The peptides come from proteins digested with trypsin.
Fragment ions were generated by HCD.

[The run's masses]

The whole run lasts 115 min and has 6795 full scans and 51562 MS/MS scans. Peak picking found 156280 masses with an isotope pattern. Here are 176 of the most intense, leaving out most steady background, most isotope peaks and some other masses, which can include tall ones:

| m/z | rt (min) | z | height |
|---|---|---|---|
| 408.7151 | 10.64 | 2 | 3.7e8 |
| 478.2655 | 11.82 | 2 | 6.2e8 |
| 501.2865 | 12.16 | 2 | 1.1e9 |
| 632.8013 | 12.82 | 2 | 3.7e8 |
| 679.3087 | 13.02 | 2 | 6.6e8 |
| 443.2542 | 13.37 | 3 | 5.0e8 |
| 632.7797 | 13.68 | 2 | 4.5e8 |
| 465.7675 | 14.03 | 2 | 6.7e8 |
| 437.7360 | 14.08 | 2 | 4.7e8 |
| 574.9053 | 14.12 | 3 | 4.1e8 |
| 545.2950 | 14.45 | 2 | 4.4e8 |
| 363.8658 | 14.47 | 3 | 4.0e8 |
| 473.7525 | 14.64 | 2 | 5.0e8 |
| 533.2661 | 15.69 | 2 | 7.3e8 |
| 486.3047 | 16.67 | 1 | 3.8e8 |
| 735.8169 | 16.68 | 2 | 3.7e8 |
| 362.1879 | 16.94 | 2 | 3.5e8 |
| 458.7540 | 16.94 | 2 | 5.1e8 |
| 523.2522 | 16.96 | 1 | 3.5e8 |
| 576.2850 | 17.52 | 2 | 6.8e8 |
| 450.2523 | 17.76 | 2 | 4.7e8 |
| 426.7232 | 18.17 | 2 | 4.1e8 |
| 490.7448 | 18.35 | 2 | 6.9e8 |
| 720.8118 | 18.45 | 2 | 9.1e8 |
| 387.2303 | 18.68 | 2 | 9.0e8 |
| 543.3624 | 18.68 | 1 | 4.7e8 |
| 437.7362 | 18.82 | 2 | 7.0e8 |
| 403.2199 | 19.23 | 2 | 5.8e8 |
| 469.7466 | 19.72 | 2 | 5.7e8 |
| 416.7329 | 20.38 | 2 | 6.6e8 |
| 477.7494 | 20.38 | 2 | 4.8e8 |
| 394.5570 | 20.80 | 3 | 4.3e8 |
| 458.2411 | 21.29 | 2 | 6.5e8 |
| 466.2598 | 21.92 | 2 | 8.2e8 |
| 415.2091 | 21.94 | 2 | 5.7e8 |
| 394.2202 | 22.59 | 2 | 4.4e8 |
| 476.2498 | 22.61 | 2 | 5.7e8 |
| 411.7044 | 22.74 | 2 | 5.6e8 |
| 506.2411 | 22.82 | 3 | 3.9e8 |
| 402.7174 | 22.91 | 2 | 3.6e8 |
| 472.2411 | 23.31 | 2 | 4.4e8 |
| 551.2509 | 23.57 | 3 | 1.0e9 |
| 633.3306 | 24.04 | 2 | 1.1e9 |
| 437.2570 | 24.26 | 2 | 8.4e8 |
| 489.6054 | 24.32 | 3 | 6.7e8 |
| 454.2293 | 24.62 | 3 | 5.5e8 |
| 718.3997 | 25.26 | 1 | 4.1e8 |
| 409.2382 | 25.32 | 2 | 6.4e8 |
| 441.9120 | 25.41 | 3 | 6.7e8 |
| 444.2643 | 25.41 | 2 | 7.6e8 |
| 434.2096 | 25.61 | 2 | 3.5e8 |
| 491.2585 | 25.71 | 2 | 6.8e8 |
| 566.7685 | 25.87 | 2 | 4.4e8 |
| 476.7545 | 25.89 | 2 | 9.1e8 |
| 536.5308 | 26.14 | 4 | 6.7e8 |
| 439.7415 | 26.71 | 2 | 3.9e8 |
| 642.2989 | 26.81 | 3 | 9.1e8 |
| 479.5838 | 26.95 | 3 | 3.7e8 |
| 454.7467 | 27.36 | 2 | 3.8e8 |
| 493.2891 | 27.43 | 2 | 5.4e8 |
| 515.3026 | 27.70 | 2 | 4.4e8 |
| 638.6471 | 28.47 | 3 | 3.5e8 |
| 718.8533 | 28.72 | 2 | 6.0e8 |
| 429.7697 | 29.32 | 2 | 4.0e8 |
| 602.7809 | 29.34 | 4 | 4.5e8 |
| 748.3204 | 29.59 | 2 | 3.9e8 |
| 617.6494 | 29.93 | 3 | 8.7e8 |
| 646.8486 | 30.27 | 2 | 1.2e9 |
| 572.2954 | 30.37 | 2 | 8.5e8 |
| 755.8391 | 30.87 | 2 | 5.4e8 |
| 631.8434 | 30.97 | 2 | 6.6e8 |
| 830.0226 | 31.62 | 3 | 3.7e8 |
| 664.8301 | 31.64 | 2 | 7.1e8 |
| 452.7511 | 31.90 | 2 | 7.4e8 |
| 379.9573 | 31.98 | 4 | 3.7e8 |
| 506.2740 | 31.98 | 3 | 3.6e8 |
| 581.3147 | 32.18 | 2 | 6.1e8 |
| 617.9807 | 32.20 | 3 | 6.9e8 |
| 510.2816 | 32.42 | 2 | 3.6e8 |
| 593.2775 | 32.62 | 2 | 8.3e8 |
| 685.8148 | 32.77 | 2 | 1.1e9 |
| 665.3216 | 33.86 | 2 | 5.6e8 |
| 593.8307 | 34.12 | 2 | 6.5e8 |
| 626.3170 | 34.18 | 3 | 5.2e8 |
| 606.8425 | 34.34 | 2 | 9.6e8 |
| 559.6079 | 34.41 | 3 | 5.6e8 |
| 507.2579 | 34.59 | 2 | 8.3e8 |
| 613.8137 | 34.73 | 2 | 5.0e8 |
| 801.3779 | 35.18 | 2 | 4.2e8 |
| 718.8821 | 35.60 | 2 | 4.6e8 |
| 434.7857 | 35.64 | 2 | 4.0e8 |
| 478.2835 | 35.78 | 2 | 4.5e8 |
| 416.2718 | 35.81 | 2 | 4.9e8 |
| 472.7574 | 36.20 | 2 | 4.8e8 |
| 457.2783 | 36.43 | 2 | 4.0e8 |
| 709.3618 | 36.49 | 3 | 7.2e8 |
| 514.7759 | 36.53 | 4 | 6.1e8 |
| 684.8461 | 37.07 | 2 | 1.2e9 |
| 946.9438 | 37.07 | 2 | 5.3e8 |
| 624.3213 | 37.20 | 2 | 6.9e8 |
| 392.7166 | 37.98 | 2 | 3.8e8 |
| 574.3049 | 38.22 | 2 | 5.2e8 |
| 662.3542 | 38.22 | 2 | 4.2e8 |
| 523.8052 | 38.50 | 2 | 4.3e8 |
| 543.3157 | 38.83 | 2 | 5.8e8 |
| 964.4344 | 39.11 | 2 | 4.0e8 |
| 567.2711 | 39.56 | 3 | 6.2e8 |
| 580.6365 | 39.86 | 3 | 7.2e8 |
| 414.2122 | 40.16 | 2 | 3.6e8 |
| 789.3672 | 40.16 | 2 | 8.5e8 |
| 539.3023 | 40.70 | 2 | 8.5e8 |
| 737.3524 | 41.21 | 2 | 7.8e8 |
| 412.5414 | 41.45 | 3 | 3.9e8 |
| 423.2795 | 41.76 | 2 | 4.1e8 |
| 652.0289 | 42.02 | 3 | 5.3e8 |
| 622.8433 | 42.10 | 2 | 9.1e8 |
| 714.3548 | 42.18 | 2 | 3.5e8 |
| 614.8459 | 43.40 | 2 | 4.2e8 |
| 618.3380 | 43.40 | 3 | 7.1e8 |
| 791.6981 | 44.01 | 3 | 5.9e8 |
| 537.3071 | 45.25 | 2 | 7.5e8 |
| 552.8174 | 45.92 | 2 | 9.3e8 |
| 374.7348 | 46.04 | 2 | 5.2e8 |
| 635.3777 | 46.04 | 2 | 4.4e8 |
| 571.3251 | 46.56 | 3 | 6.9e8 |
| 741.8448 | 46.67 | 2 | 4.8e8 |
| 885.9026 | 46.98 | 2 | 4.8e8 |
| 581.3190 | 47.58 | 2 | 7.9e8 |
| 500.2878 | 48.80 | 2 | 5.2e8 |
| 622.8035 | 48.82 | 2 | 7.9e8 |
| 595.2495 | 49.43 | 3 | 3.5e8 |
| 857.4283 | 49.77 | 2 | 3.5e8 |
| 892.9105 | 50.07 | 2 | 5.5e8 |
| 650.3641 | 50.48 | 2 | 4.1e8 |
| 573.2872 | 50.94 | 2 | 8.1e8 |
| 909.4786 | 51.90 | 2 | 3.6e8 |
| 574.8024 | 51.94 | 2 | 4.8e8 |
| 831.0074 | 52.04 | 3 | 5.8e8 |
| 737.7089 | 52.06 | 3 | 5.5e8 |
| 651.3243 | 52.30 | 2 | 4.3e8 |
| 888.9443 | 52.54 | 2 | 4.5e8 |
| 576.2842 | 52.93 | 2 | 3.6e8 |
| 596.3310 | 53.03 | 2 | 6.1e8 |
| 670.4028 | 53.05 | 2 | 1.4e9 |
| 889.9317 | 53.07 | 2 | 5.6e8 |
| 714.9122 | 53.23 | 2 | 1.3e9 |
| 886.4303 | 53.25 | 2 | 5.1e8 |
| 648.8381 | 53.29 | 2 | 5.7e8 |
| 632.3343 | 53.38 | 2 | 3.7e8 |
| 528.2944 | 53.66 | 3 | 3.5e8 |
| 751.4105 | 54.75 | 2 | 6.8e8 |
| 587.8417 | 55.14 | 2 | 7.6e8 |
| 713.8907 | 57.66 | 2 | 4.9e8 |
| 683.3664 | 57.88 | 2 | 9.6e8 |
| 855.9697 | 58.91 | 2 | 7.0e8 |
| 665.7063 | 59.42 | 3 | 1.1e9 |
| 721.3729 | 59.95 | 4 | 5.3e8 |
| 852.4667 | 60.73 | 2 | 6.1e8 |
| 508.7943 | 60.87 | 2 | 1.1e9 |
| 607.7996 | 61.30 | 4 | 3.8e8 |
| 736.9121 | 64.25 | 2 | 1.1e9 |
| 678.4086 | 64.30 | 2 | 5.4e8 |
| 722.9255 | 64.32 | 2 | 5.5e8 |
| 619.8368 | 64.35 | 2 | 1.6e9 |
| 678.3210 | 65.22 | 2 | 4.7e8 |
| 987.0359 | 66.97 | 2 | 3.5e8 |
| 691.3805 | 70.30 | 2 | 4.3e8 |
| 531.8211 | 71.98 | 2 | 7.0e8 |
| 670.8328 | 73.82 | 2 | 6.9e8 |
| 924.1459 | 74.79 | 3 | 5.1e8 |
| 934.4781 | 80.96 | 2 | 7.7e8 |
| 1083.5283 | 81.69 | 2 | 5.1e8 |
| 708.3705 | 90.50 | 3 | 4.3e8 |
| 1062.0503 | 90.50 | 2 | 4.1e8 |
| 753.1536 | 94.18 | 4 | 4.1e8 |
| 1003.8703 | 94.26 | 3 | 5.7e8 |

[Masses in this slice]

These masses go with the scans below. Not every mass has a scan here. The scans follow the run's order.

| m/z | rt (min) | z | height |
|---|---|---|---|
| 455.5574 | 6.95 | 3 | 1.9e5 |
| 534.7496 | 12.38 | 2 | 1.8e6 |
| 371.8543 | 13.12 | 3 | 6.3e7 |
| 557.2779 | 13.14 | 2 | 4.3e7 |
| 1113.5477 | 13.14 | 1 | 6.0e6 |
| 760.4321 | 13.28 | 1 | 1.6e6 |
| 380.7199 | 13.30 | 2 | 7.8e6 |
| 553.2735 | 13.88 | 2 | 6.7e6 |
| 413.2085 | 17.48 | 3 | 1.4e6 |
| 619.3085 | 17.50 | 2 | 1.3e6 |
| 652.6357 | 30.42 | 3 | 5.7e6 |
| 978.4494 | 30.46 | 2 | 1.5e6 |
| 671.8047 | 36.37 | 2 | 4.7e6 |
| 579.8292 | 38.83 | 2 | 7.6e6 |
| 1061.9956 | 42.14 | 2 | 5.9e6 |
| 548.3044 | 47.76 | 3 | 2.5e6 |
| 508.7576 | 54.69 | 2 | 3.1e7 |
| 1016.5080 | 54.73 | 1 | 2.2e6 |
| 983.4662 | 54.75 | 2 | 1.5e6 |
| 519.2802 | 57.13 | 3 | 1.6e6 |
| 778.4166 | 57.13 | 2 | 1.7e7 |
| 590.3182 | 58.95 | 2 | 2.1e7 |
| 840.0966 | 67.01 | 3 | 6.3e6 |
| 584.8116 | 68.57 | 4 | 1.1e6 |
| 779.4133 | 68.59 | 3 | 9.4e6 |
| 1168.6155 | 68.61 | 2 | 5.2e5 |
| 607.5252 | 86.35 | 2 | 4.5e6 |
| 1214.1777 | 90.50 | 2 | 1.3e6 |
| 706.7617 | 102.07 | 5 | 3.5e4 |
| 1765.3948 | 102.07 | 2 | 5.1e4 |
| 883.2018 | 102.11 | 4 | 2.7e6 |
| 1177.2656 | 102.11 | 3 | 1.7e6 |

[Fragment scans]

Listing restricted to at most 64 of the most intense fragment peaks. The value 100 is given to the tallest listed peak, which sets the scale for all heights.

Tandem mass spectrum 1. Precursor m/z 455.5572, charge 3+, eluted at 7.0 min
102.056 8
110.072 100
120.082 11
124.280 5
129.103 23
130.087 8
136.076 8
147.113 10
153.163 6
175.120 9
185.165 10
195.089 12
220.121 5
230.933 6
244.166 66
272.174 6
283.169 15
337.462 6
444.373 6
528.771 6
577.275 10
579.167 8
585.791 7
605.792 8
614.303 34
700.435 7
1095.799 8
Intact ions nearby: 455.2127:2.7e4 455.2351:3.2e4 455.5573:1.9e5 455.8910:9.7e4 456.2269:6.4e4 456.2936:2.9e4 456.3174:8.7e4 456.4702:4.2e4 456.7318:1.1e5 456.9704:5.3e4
Marked peaks: 175.120 = y1, 272.174 = y2, 283.169 = y4(2+), 528.771 = y8(2+), 585.791 = y9(2+), 614.303 = y10(2+), 195.089 = b2, 577.275 = y9-NH3(2+), 605.792 = y10-NH3(2+), 102.056 = imm E, 110.072 = imm H, 120.082 = imm F
Suggested sequence: HGNFQSEHRPR [0.95]

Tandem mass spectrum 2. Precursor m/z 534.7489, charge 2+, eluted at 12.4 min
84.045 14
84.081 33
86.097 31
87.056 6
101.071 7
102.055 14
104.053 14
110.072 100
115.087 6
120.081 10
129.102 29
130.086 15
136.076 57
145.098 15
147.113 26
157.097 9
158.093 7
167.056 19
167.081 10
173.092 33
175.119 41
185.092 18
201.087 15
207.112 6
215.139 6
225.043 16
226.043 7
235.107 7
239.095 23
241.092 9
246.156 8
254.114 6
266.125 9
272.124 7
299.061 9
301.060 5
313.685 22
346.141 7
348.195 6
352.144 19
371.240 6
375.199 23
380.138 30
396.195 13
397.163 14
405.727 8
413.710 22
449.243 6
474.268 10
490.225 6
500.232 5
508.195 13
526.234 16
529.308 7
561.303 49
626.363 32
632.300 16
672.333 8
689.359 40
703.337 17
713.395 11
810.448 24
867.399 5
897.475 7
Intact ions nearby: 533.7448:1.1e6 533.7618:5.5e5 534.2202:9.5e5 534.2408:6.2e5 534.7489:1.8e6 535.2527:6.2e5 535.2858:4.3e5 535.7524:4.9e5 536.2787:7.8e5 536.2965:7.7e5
Marked peaks: 175.119 = y1, 375.199 = y3, 474.268 = y4, 561.303 = y5, 689.359 = y6, 413.710 = y7(2+), 380.138 = b3, 508.195 = b4, 158.093 = y1-NH3, 672.333 = y6-NH3, 84.045 = a1, 352.144 = a3, 526.234 = p-NH3(2+), 397.163 = int. MHQ, 101.071 = imm Q, 102.055 = imm E, 104.053 = imm M, 110.072 = imm H
Suggested sequence: [Gln->pyro-Glu]-QMHQSVAER [0.99]

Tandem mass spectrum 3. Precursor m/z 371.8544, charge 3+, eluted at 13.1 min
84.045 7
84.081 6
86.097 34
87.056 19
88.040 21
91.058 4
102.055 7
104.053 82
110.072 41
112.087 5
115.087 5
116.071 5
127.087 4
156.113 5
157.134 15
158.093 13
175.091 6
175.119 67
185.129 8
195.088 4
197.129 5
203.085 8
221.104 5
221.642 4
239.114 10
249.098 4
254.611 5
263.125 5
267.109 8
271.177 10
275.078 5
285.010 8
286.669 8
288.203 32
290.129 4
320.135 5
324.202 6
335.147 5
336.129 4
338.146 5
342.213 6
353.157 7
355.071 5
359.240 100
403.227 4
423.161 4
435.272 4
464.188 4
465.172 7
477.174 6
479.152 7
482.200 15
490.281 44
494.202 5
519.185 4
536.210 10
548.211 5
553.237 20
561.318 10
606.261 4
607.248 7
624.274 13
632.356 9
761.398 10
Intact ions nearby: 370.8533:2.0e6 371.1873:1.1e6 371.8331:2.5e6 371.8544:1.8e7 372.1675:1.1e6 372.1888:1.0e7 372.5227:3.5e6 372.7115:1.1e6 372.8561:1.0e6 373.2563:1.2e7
Marked peaks: 175.119 = y1, 288.203 = y2, 359.240 = y3, 490.281 = y4, 561.318 = y5, 632.356 = y6, 761.398 = y7, 353.157 = b3, 482.200 = b4, 553.237 = b5, 624.274 = b6, 158.093 = y1-NH3, 271.177 = y2-NH3, 342.213 = y3-NH3, 335.147 = b3-H2O, 336.129 = b3-NH3, 464.188 = b4-H2O, 465.172 = b4-NH3, 536.210 = b5-NH3, 606.261 = b6-H2O, 607.248 = b6-NH3, 87.056 = a1, 157.134 = int. AL-CO, 175.091 = int. AM-CO, 185.129 = int. AL, 203.085 = int. AM, 221.104 = int. TH-H2O, 239.114 = int. TH, 249.098 = int. HE-H2O, 267.109 = int. HE, 320.135 = int. HEA-H2O, 338.146 = int. HEA, 84.045 = imm E-H2O, 86.097 = imm L/I, 102.055 = imm E, 104.053 = imm M, 110.072 = imm H, 112.087 = imm R-NH3
Suggested sequence: NTHEAAMALR [0.99]

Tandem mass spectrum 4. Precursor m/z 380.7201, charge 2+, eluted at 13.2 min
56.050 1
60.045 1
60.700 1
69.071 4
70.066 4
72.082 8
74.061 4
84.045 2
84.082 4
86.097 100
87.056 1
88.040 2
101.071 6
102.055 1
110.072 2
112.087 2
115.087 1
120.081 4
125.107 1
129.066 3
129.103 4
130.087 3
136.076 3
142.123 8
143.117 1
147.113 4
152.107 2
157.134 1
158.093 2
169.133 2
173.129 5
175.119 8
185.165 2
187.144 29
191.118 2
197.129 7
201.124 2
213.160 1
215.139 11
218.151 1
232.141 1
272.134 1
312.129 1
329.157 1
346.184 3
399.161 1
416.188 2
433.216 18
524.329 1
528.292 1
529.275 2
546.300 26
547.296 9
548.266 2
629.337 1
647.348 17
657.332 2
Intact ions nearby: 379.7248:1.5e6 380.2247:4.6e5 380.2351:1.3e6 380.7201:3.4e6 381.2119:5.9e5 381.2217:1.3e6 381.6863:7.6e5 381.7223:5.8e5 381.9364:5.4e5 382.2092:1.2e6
Marked peaks: 175.119 = y1, 346.184 = y3, 433.216 = y4, 546.300 = y5, 647.348 = y6, 215.139 = b2, 158.093 = y1-NH3, 272.134 = y2-NH3, 329.157 = y3-NH3, 416.188 = y4-NH3, 528.292 = y5-H2O, 529.275 = y5-NH3, 629.337 = y6-H2O, 197.129 = b2-H2O, 187.144 = a2, 173.129 = int. LS-CO, 201.124 = int. LS, 60.045 = imm S, 74.061 = imm T, 86.097 = imm L/I, 87.056 = imm N, 112.087 = imm R-NH3
Suggested sequence: ITLSGNR [0.98]

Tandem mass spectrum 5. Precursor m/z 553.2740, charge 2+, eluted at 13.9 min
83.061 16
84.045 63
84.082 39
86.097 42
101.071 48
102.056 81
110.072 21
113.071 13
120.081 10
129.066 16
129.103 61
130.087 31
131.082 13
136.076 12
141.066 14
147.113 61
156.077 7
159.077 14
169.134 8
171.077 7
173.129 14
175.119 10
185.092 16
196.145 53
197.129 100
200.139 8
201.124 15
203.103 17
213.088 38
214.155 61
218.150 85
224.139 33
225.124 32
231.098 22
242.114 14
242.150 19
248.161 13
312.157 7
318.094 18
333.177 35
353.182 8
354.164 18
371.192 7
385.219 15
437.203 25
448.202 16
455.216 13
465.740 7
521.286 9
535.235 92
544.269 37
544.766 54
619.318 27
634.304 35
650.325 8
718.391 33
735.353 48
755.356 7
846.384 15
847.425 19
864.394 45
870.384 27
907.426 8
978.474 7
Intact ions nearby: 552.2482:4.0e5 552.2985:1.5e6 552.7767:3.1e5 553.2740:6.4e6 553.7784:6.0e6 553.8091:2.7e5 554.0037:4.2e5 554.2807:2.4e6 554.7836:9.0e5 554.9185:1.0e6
Marked peaks: 147.113 = y1, 218.150 = y2, 333.177 = y3, 448.202 = y4, 535.235 = y5, 634.304 = y6, 735.353 = y7, 864.394 = y8, 242.150 = b2, 371.192 = b3, 129.103 = y1-H2O, 130.087 = y1-NH3, 200.139 = y2-H2O, 201.124 = y2-NH3, 846.384 = y8-H2O, 224.139 = b2-H2O, 225.124 = b2-NH3, 353.182 = b3-H2O, 354.164 = b3-NH3, 455.216 = b4-NH3, 755.356 = b7-H2O, 870.384 = b8-H2O, 101.071 = a1, 214.155 = a2, 544.269 = p-H2O(2+), 203.103 = int. ET-CO, 213.088 = int. ET-H2O, 231.098 = int. ET, 318.094 = int. SDD, 84.045 = imm E-H2O, 84.082 = imm K-NH3, 86.097 = imm L/I, 102.056 = imm E
Suggested sequence: QLETVSDDAK [0.99]

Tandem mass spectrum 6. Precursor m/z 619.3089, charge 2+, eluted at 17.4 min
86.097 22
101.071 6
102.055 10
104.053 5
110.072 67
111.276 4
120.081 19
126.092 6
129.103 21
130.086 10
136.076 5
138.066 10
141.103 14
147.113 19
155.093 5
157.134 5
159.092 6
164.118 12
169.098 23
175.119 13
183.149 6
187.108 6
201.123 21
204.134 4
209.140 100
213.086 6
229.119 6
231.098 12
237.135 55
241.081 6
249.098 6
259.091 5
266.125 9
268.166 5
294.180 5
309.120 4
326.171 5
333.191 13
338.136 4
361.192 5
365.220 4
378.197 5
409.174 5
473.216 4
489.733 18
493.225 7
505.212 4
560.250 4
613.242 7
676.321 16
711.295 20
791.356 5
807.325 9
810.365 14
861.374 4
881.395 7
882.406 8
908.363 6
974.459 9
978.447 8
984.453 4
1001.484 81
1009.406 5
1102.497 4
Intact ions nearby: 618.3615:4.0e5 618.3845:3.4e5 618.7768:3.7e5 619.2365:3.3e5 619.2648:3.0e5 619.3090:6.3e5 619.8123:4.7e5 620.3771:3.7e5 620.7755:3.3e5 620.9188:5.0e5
Marked peaks: 175.119 = y1, 676.321 = y5, 791.356 = y6, 1001.484 = y8, 237.135 = b2, 984.453 = y8-NH3, 209.140 = a2, 201.123 = int. LD-CO, 229.119 = int. LD, 326.171 = int. PLD, 86.097 = imm L/I, 101.071 = imm Q, 104.053 = imm M, 110.072 = imm H
Suggested sequence: HVPLDQMQNR [0.90]

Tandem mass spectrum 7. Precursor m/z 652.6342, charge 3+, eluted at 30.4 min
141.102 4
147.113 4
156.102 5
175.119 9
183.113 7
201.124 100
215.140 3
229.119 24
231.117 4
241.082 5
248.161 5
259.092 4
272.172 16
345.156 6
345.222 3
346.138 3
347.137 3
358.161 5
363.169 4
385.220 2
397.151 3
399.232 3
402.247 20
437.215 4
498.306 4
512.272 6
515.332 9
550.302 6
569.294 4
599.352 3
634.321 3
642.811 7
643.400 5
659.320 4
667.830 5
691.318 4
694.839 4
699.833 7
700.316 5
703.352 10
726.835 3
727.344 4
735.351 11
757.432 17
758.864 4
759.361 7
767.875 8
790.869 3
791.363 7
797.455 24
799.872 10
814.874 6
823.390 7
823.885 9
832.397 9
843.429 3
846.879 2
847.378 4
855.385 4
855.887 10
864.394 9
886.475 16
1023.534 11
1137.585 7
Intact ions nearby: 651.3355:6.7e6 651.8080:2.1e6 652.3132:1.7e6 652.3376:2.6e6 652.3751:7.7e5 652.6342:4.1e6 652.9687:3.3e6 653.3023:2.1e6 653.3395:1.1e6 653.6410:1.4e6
Marked peaks: 175.119 = y1, 345.222 = y3, 402.247 = y4, 515.332 = y5, 757.432 = y7, 886.475 = y8, 1023.534 = y9, 512.272 = y9(2+), 1137.585 = y10, 569.294 = y10(2+), 642.811 = y11(2+), 699.833 = y12(2+), 735.351 = y13(2+), 799.872 = y14(2+), 864.394 = y15(2+), 229.119 = b2, 358.161 = b3, 385.220 = y4-NH3, 498.306 = y5-NH3, 667.830 = y12-CH4SO(2+), 691.318 = y12-NH3(2+), 703.352 = y13-CH4SO(2+), 726.835 = y13-NH3(2+), 767.875 = y14-CH4SO(2+), 790.869 = y14-H2O(2+), 791.363 = y14-NH3(2+), 832.397 = y15-CH4SO(2+), 855.385 = y15-H2O(2+), 855.887 = y15-NH3(2+), 201.124 = a2, 241.082 = int. EE-H2O, 259.092 = int. EE
Suggested sequence: DLEEANM[Oxidation]NHENQLGGLR [0.99]

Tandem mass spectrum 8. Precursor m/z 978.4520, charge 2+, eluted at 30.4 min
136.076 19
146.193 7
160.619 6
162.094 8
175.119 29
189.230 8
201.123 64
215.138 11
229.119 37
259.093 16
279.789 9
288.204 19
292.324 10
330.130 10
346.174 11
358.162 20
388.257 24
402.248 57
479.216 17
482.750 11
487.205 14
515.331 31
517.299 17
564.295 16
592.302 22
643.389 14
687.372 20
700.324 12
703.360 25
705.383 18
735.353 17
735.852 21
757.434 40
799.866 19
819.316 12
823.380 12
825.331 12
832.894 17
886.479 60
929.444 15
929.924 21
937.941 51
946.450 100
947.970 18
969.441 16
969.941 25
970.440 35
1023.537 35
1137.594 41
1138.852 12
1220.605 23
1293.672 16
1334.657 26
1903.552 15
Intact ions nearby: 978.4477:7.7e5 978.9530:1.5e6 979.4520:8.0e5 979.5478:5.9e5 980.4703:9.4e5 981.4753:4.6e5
Same neutral mass as scan 7, at another charge and at about the same time. The peaks in common include scan 7's b3, y1, y4, y5, y7, y8, y9 and y13(2+).
Marked peaks: 175.119 = y1, 288.204 = y2, 402.248 = y4, 515.331 = y5, 643.389 = y6, 757.434 = y7, 886.479 = y8, 1023.537 = y9, 735.353 = y13(2+), 229.119 = b2, 358.162 = b3, 487.205 = b4, 819.316 = b7, 1334.657 = y12-CH4SO, 201.123 = a2, 946.450 = p-CH4SO(2+), 969.441 = p-H2O(2+), 969.941 = p-NH3(2+), 259.093 = int. EE, 330.130 = int. EEA, 735.852 = y13(2+) iso1, 970.440 = p-NH3(2+) iso1
Suggested sequence: DLEEANM[Oxidation]NHENQLGGLR [0.99]

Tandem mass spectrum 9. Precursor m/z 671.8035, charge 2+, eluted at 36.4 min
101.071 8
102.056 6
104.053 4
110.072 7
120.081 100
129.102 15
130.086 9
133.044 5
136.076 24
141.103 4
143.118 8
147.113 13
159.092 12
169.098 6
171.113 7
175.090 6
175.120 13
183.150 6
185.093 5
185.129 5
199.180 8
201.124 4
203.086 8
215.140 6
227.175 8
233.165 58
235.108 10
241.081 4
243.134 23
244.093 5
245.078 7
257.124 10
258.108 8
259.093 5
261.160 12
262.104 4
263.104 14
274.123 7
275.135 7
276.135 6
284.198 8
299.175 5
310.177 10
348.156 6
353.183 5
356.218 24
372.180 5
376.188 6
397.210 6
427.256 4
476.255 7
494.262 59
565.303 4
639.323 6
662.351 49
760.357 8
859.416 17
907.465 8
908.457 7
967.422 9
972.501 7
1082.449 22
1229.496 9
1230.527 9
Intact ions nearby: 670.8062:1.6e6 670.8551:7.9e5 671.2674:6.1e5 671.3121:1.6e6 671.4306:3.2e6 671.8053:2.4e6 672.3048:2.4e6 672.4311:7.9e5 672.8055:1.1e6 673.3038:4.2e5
Marked peaks: 147.113 = y1, 310.177 = y2, 397.210 = y3, 494.262 = y4, 565.303 = y5, 662.351 = y6, 967.422 = y9, 1082.449 = y10, 261.160 = b2, 376.188 = b3, 129.102 = y1-H2O, 130.086 = y1-NH3, 476.255 = y4-H2O, 760.357 = y7-NH3, 233.165 = a2, 141.103 = int. PA-CO, 169.098 = int. PA, 185.093 = int. PS, 235.108 = int. FD-CO, 263.104 = int. FD, 348.156 = int. PSY, 353.183 = int. PAPS, 120.081 = imm F, 136.076 = imm Y
Suggested sequence: IFDSCDPAPSYK [0.99]

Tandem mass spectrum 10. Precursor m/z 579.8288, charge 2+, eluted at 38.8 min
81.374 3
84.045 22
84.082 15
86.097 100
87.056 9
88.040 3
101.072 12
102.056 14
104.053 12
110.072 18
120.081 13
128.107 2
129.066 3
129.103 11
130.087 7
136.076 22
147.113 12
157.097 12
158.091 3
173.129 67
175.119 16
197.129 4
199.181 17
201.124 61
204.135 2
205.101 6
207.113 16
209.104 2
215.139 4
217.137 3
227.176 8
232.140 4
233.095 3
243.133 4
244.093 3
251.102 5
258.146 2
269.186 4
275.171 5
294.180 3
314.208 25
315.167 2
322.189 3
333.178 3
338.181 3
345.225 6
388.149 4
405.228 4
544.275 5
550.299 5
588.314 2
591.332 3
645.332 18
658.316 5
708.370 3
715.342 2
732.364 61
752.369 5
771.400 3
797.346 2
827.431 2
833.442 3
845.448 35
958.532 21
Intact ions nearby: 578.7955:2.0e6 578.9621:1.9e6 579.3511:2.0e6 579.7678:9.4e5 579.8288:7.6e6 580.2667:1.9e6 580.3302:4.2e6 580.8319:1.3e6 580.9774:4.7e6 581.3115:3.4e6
Marked peaks: 147.113 = y1, 204.135 = y2, 732.364 = y8, 845.448 = y9, 958.532 = y10, 201.124 = b2, 314.208 = b3, 129.103 = y1-H2O, 130.087 = y1-NH3, 715.342 = y8-NH3, 173.129 = a2, 157.097 = int. VG, 199.181 = int. IL-CO, 227.176 = int. IL, 84.082 = imm K-NH3, 86.097 = imm L/I, 104.053 = imm M
Suggested sequence: SILLVGPSGMGK [0.30]

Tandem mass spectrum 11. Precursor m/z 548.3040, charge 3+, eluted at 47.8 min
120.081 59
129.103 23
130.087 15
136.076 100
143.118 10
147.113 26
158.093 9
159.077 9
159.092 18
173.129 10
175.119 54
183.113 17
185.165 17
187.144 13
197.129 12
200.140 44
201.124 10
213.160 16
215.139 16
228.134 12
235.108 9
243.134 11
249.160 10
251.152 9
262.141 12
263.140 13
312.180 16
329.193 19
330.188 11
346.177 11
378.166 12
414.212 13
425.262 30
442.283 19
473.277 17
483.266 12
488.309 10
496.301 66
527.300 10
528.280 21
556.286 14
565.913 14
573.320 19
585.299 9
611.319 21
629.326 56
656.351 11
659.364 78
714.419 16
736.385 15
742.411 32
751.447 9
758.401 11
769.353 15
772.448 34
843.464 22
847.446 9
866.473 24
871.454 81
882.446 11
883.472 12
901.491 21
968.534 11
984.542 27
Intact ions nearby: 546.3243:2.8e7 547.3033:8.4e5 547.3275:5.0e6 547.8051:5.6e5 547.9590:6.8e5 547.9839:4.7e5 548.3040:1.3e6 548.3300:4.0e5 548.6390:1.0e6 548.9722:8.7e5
Marked peaks: 175.119 = y1, 312.180 = y2, 425.262 = y3, 496.301 = y4, 659.364 = y5, 330.188 = y5(2+), 772.448 = y6, 901.491 = y7, 528.280 = b4, 629.326 = b5, 742.411 = b6, 871.454 = b7, 984.542 = b8, 158.093 = y1-NH3, 611.319 = b5-H2O, 714.419 = a6, 843.464 = a7, 187.144 = int. TL-CO, 197.129 = int. TL-H2O, 215.139 = int. TL, 235.108 = int. YA, 243.134 = int. LE, 251.152 = int. LH, 136.076 = imm Y
Suggested sequence: RLEETLELYALHR [0.99]

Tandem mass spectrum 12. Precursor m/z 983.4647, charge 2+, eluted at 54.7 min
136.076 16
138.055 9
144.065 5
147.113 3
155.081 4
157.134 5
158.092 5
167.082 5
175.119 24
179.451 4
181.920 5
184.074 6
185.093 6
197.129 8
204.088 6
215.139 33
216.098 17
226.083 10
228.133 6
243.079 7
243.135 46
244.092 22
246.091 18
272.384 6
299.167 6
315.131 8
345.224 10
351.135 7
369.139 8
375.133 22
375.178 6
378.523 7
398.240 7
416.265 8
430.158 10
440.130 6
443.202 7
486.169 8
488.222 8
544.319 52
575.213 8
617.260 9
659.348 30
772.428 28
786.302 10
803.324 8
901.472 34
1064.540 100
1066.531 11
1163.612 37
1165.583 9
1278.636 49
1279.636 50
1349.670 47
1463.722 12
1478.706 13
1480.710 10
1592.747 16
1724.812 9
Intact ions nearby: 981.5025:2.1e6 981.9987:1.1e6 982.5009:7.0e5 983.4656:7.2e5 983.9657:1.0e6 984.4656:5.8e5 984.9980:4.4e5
Marked peaks: 175.119 = y1, 345.224 = y3, 416.265 = y4, 544.319 = y5, 659.348 = y6, 772.428 = y7, 901.472 = y8, 1064.540 = y9, 1163.612 = y10, 1278.636 = y11, 1349.670 = y12, 1478.706 = y13, 1592.747 = y14, 243.135 = b2, 488.222 = b4, 617.260 = b5, 803.324 = b7, 158.092 = y1-NH3, 786.302 = b7-NH3, 215.139 = a2, 216.098 = int. NE-CO, 226.083 = int. NE-H2O, 244.092 = int. NE, 246.091 = int. MN, 315.131 = int. NEA, 375.133 = int. EMN, 430.158 = int. NEAD, 136.076 = imm Y, 1279.636 = y11 iso1
Suggested sequence: IEMNEADVYEIDQAGLR [0.99]

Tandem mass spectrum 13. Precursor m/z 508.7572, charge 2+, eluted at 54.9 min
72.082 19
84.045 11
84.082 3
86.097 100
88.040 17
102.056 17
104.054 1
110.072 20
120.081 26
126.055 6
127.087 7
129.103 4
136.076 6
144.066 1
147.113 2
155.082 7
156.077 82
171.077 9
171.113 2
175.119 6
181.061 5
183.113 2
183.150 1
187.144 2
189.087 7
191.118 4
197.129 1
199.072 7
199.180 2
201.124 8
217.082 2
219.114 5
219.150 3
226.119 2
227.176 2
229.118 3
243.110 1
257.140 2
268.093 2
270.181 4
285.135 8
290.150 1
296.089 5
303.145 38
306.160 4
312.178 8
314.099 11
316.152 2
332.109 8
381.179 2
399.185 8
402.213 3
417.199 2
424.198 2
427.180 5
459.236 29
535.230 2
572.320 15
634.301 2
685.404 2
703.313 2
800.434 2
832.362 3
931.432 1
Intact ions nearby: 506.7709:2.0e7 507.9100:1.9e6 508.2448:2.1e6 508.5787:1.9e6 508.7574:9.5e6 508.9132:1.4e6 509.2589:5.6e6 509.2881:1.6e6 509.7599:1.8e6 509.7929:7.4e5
Marked peaks: 156.077 = y1, 303.145 = y2, 402.213 = y3, 459.236 = y4, 572.320 = y5, 685.404 = y6, 800.434 = y7, 217.082 = b2, 332.109 = b3, 285.135 = y2-H2O, 199.072 = b2-H2O, 314.099 = b3-H2O, 427.180 = b4-H2O, 102.056 = a1, 189.087 = a2, 171.113 = int. LG, 199.180 = int. LL-CO, 201.124 = int. DL-CO, 227.176 = int. LL, 229.118 = int. DL, 270.181 = int. LGV, 316.152 = int. SDL, 72.082 = imm V, 84.045 = imm E-H2O, 86.097 = imm L/I, 88.040 = imm D, 110.072 = imm H, 120.081 = imm F
Suggested sequence: ESDLLGVFH [0.99]

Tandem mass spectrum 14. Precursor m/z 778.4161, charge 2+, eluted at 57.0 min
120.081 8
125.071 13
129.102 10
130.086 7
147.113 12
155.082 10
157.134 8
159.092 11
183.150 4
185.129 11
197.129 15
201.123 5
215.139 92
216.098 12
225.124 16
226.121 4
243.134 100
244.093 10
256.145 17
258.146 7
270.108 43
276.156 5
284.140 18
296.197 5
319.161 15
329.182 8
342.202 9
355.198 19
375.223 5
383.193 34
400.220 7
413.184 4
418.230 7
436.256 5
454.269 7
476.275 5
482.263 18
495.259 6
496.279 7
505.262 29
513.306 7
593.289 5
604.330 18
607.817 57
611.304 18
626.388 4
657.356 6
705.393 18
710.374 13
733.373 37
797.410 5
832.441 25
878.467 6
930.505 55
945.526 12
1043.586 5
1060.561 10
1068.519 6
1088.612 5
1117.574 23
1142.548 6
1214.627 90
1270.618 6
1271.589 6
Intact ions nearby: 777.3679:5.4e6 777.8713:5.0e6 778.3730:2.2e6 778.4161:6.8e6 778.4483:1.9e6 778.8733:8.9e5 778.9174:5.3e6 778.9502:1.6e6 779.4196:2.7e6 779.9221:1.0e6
Marked peaks: 147.113 = y1, 319.161 = y3, 418.230 = y4, 505.262 = y5, 604.330 = y6, 733.373 = y7, 832.441 = y8, 945.526 = y9, 1060.561 = y10, 1117.574 = y11, 1214.627 = y12, 607.817 = y12(2+), 657.356 = y13(2+), 243.134 = b2, 342.202 = b3, 496.279 = b5, 611.304 = b6, 129.102 = y1-H2O, 130.086 = y1-NH3, 400.220 = y4-H2O, 225.124 = b2-H2O, 593.289 = b6-H2O, 215.139 = a2, 155.082 = int. PG, 197.129 = int. VP, 270.108 = int. PGD, 383.193 = int. PGDL, 482.263 = int. PGDLV
Suggested sequence: ELVPGDLVEVSVGDK [0.99]

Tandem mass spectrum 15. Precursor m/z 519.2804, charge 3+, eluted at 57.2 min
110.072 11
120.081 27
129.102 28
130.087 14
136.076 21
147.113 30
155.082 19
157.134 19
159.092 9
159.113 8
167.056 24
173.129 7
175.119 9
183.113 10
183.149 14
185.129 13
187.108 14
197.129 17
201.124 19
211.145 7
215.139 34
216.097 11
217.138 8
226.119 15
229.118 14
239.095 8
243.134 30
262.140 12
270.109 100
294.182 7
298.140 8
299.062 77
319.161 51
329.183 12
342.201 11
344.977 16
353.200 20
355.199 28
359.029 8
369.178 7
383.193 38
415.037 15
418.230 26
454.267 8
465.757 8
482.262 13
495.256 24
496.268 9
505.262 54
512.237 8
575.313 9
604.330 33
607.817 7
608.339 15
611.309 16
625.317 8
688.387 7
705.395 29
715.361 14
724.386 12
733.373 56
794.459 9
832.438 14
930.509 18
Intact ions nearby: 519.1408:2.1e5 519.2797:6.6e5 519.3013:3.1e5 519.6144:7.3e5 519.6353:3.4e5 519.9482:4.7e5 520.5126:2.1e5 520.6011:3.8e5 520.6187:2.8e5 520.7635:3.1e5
The same neutral mass as scan 14, in a different charge state and at about the same time. The peaks in common include that scan's y1, y3, y4, y5, y6, y7, y8 and y12(2+).
Marked peaks: 147.113 = y1, 262.140 = y2, 319.161 = y3, 418.230 = y4, 505.262 = y5, 604.330 = y6, 733.373 = y7, 832.438 = y8, 607.817 = y12(2+), 243.134 = b2, 342.201 = b3, 611.309 = b6, 724.386 = b7, 129.102 = y1-H2O, 130.087 = y1-NH3, 715.361 = y7-H2O, 215.139 = a2, 270.109 = int. PGD, 369.178 = int. VPGD, 383.193 = int. PGDL, 482.262 = int. PGDLV
Suggested sequence: ELVPGDLVEVSVGDK [0.99]

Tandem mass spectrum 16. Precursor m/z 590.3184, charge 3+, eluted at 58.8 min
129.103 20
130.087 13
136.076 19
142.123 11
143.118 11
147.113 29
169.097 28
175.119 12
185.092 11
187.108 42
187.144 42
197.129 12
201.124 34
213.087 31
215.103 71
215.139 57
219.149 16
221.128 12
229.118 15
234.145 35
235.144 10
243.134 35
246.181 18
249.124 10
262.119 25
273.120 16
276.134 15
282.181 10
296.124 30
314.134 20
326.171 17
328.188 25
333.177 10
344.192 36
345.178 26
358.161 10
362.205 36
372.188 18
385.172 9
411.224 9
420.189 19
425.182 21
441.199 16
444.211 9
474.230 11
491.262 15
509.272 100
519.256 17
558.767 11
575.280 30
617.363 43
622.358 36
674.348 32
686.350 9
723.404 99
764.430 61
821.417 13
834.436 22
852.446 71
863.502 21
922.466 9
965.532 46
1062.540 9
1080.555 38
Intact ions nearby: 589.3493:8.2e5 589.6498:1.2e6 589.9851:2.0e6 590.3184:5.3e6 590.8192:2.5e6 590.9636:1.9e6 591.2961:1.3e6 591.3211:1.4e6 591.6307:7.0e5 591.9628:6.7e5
Marked peaks: no assignments
Suggested sequence: unidentified
A peptide near this m/z would explain some peaks: FNYVLPDTFVNQGEK (3+, m/z 590.96): 147.113 = y1, 262.119 = b2, 333.177 = y3, 425.182 = b3, 575.280 = y5, 674.348 = y6, 821.417 = y7, 922.466 = y8

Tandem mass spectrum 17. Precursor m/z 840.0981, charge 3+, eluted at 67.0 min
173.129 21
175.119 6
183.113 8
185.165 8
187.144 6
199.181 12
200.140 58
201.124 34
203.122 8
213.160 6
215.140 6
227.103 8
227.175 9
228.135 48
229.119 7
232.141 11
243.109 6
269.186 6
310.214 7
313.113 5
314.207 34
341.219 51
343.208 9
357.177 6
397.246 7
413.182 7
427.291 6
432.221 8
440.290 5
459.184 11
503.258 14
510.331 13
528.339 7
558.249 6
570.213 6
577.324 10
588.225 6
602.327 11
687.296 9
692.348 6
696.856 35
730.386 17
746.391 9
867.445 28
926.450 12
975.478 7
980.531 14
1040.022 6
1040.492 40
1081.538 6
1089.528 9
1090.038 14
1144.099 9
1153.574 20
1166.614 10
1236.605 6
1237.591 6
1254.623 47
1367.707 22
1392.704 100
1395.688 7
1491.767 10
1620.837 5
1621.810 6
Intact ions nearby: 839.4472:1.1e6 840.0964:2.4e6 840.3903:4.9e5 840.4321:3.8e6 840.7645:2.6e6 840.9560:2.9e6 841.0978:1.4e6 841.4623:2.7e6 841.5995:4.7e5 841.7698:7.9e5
Marked peaks: 175.119 = y1, 232.141 = y2, 432.221 = y4, 503.258 = y5, 602.327 = y6, 730.386 = y7, 867.445 = y8, 980.531 = y9, 1166.614 = y10, 1392.704 = y12, 696.856 = y12(2+), 1491.767 = y13, 746.391 = y13(2+), 975.478 = y17(2+), 1089.528 = y19(2+), 228.135 = b2, 341.219 = b3, 440.290 = b4, 200.140 = a2, 185.165 = int. IV-CO, 199.181 = int. LI-CO, 213.160 = int. IV, 227.103 = int. PE, 227.175 = int. LI, 229.119 = int. VE, 243.109 = int. NQ, 357.177 = int. QEV, 413.182 = int. PEW, 459.184 = int. ESNQ, 1090.038 = y19(2+) iso1
Suggested sequence: NLIVESNQEVPEWLHQVAAEGR [0.99]
Probably mixed in: SIIITINSFDTELSK (2+, m/z 840.96): 201.124 = b2, 314.207 = b3, 427.291 = b4, 528.339 = b5, 577.324 = y5, 692.348 = y6, 926.450 = y8, 1040.492 = y9, 1153.574 = y10, 1254.623 = y11, 1367.707 = y12

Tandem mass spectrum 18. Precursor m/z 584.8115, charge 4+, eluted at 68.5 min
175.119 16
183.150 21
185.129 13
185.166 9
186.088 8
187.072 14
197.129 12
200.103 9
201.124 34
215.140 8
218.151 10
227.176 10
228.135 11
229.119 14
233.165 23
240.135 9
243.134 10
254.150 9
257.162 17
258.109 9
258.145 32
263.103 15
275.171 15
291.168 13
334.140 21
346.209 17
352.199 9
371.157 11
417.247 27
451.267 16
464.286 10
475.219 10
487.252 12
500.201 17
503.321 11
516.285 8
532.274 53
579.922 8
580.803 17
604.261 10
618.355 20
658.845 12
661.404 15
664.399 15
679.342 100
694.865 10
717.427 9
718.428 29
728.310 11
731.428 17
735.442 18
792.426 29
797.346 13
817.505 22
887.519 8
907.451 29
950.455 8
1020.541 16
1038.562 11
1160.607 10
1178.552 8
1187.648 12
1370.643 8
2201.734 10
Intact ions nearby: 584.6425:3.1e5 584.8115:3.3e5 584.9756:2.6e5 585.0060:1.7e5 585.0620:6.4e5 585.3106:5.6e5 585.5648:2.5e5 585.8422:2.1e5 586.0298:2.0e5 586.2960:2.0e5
Marked peaks: 275.171 = y2, 346.209 = y3, 417.247 = y4, 532.274 = y5, 679.342 = y6, 792.426 = y7, 907.451 = y8, 1020.541 = y9, 254.150 = b3, 718.428 = b7, 817.505 = b8, 1187.648 = b12, 658.845 = b13(2+), 257.162 = y2-H2O, 258.145 = y2-NH3, 258.109 = int. DAA, 334.140 = int. FDA, 352.199 = int. TLH, 371.157 = int. PSGE, 451.267 = int. TLHV, 500.201 = int. PSGEE, 661.404 = int. PITLHV
Suggested sequence: VGPITLHVPSGEELDIFDAAQK [0.99]

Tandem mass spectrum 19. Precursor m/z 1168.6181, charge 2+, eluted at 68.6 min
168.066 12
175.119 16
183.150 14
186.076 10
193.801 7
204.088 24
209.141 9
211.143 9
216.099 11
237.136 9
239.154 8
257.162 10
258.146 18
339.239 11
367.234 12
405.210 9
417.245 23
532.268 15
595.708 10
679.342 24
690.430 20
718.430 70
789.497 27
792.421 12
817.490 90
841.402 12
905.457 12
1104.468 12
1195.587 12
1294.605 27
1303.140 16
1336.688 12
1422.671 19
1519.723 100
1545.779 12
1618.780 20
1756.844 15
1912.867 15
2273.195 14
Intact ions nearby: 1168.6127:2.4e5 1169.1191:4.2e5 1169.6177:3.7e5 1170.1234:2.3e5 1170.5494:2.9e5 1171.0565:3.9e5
The same neutral mass as scan 18, in a different charge state and at about the same time. Shared peaks include that scan's b7, b8, y4, y5, y6 and y7.
Marked peaks: 417.245 = y4, 532.268 = y5, 679.342 = y6, 792.421 = y7, 1422.671 = y13, 1519.723 = y14, 1618.780 = y15, 367.234 = b4, 718.430 = b7, 817.490 = b8, 257.162 = y2-H2O, 258.146 = y2-NH3, 339.239 = a4, 690.430 = a7, 789.497 = a8, 183.150 = int. PI-CO, 209.141 = int. HV-CO, 211.143 = int. PI, 237.136 = int. HV
Suggested sequence: VGPITLHVPSGEELDIFDAAQK [0.90]

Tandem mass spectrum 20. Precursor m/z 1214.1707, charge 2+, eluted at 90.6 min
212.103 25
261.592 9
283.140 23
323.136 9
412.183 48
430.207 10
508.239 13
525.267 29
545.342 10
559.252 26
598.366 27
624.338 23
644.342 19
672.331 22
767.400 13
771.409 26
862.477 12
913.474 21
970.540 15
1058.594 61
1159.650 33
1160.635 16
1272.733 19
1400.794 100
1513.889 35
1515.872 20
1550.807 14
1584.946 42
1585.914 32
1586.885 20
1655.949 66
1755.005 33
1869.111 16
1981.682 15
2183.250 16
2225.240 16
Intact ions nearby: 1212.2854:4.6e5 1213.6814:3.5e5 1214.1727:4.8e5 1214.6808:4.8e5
Marked peaks: no assignments
Suggested sequence: not identified

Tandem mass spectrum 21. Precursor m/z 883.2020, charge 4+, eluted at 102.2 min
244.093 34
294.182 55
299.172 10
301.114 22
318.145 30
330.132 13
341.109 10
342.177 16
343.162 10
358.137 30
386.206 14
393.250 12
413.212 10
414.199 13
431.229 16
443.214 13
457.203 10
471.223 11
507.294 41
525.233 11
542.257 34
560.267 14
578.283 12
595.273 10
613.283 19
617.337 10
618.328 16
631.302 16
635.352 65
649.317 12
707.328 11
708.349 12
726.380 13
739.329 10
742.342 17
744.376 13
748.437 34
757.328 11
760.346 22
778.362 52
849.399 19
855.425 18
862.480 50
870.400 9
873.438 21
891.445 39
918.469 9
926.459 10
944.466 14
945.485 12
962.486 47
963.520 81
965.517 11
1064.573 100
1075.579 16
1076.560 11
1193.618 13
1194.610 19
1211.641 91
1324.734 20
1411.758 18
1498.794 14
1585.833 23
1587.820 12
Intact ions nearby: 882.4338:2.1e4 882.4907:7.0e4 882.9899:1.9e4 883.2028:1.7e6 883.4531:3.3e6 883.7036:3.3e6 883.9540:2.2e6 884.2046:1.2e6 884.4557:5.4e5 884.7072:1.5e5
Marked peaks: 294.182 = y2, 393.250 = y3, 507.294 = y4, 635.352 = y5, 748.437 = y6, 862.480 = y7, 963.520 = y8, 1064.573 = y9, 1211.641 = y10, 1324.734 = y11, 1411.758 = y12, 1498.794 = y13, 1585.833 = y14, 578.283 = b5, 707.328 = b6, 778.362 = b7, 891.445 = b8, 962.486 = b9, 1075.579 = b10, 618.328 = y5-NH3, 1194.610 = y10-NH3, 318.145 = b3-H2O, 431.229 = b4-H2O, 560.267 = b5-H2O, 760.346 = b7-H2O, 873.438 = b8-H2O, 944.466 = b9-H2O, 244.093 = int. NE, 299.172 = int. AIN, 301.114 = int. DQG, 330.132 = int. EEA, 342.177 = int. INN, 343.162 = int. NEV, 358.137 = int. NNE, 386.206 = int. QGLS, 413.212 = int. AINN, 414.199 = int. DQGL, 443.214 = int. LEEA, 457.203 = int. NNEV, 471.223 = int. INNE
Suggested sequence: FSTLEEAIAINNEVDQGLSSSLFTTNIQNVFK [0.99]

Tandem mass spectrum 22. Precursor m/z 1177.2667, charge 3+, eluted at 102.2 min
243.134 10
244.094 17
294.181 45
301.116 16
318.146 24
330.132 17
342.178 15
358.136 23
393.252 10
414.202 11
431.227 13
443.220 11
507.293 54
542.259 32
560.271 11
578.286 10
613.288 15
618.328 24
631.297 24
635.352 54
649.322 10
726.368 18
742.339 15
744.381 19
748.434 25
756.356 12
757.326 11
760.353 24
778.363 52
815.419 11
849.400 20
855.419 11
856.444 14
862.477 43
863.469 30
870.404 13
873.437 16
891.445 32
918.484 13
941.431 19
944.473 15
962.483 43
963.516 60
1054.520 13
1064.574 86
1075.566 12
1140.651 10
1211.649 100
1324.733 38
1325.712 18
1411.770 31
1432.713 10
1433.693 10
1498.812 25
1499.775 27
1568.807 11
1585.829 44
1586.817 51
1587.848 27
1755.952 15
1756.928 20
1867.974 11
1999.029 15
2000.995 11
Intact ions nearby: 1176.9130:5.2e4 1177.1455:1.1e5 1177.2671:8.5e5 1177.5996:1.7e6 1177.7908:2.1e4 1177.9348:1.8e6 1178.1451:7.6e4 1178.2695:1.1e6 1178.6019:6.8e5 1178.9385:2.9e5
Same neutral mass as scan 21, in a different charge state and at about the same time. Shared peaks include that scan's y7, y8, y9, y10, y11, y12, y13 and y14.
Marked peaks: 294.181 = y2, 393.252 = y3, 507.293 = y4, 635.352 = y5, 748.434 = y6, 862.477 = y7, 963.516 = y8, 1064.574 = y9, 1211.649 = y10, 1324.733 = y11, 1411.770 = y12, 1498.812 = y13, 1585.829 = y14, 1755.952 = y16, 1999.029 = y18, 578.286 = b5, 778.363 = b7, 891.445 = b8, 962.483 = b9, 1075.566 = b10, 1432.713 = b13, 618.328 = y5-NH3, 1568.807 = y14-NH3, 318.146 = b3-H2O, 431.227 = b4-H2O, 560.271 = b5-H2O, 760.353 = b7-H2O, 873.437 = b8-H2O, 944.473 = b9-H2O, 243.134 = int. LE, 244.094 = int. NE, 301.116 = int. DQG, 330.132 = int. EEA, 342.178 = int. INN, 358.136 = int. NNE, 414.202 = int. DQGL
Suggested sequence: FSTLEEAIAINNEVDQGLSSSLFTTNIQNVFK [0.99]

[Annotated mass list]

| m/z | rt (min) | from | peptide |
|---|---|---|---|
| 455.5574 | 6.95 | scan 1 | HGNFQSEHRPR |
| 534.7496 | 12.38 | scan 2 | [Gln->pyro-Glu]-QMHQSVAER |
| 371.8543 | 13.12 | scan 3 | NTHEAAMALR |
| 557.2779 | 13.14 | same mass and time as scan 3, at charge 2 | NTHEAAMALR |
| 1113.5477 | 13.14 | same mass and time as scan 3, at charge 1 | NTHEAAMALR |
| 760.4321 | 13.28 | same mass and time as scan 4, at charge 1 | ITLSGNR |
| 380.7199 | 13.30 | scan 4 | ITLSGNR |
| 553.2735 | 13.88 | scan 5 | QLETVSDDAK |
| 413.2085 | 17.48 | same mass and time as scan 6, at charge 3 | HVPLDQMQNR |
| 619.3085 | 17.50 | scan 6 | HVPLDQMQNR |
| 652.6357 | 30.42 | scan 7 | DLEEANM[Oxidation]NHENQLGGLR |
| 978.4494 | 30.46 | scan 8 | DLEEANM[Oxidation]NHENQLGGLR |
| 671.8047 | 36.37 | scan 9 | IFDSCDPAPSYK |
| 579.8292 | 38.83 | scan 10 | SILLVGPSGMGK (only a guess) |
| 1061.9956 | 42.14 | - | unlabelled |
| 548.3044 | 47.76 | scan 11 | RLEETLELYALHR |
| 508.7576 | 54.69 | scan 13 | ESDLLGVFH |
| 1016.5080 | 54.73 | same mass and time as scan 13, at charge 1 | ESDLLGVFH |
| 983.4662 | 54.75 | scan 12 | IEMNEADVYEIDQAGLR |
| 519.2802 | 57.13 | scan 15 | ELVPGDLVEVSVGDK |
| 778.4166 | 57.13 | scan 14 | ELVPGDLVEVSVGDK |
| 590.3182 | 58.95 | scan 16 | unlabelled |
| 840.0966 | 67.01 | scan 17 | NLIVESNQEVPEWLHQVAAEGR |
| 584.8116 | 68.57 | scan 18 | VGPITLHVPSGEELDIFDAAQK |
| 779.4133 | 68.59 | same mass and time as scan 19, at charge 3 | VGPITLHVPSGEELDIFDAAQK |
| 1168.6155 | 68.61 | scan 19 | VGPITLHVPSGEELDIFDAAQK |
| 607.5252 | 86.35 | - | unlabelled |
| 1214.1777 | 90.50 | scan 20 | unlabelled |
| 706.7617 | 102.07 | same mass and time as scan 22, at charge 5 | FSTLEEAIAINNEVDQGLSSSLFTTNIQNVFK |
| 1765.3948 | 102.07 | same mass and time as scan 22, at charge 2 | FSTLEEAIAINNEVDQGLSSSLFTTNIQNVFK |
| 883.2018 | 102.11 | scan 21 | FSTLEEAIAINNEVDQGLSSSLFTTNIQNVFK |
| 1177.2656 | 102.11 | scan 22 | FSTLEEAIAINNEVDQGLSSSLFTTNIQNVFK |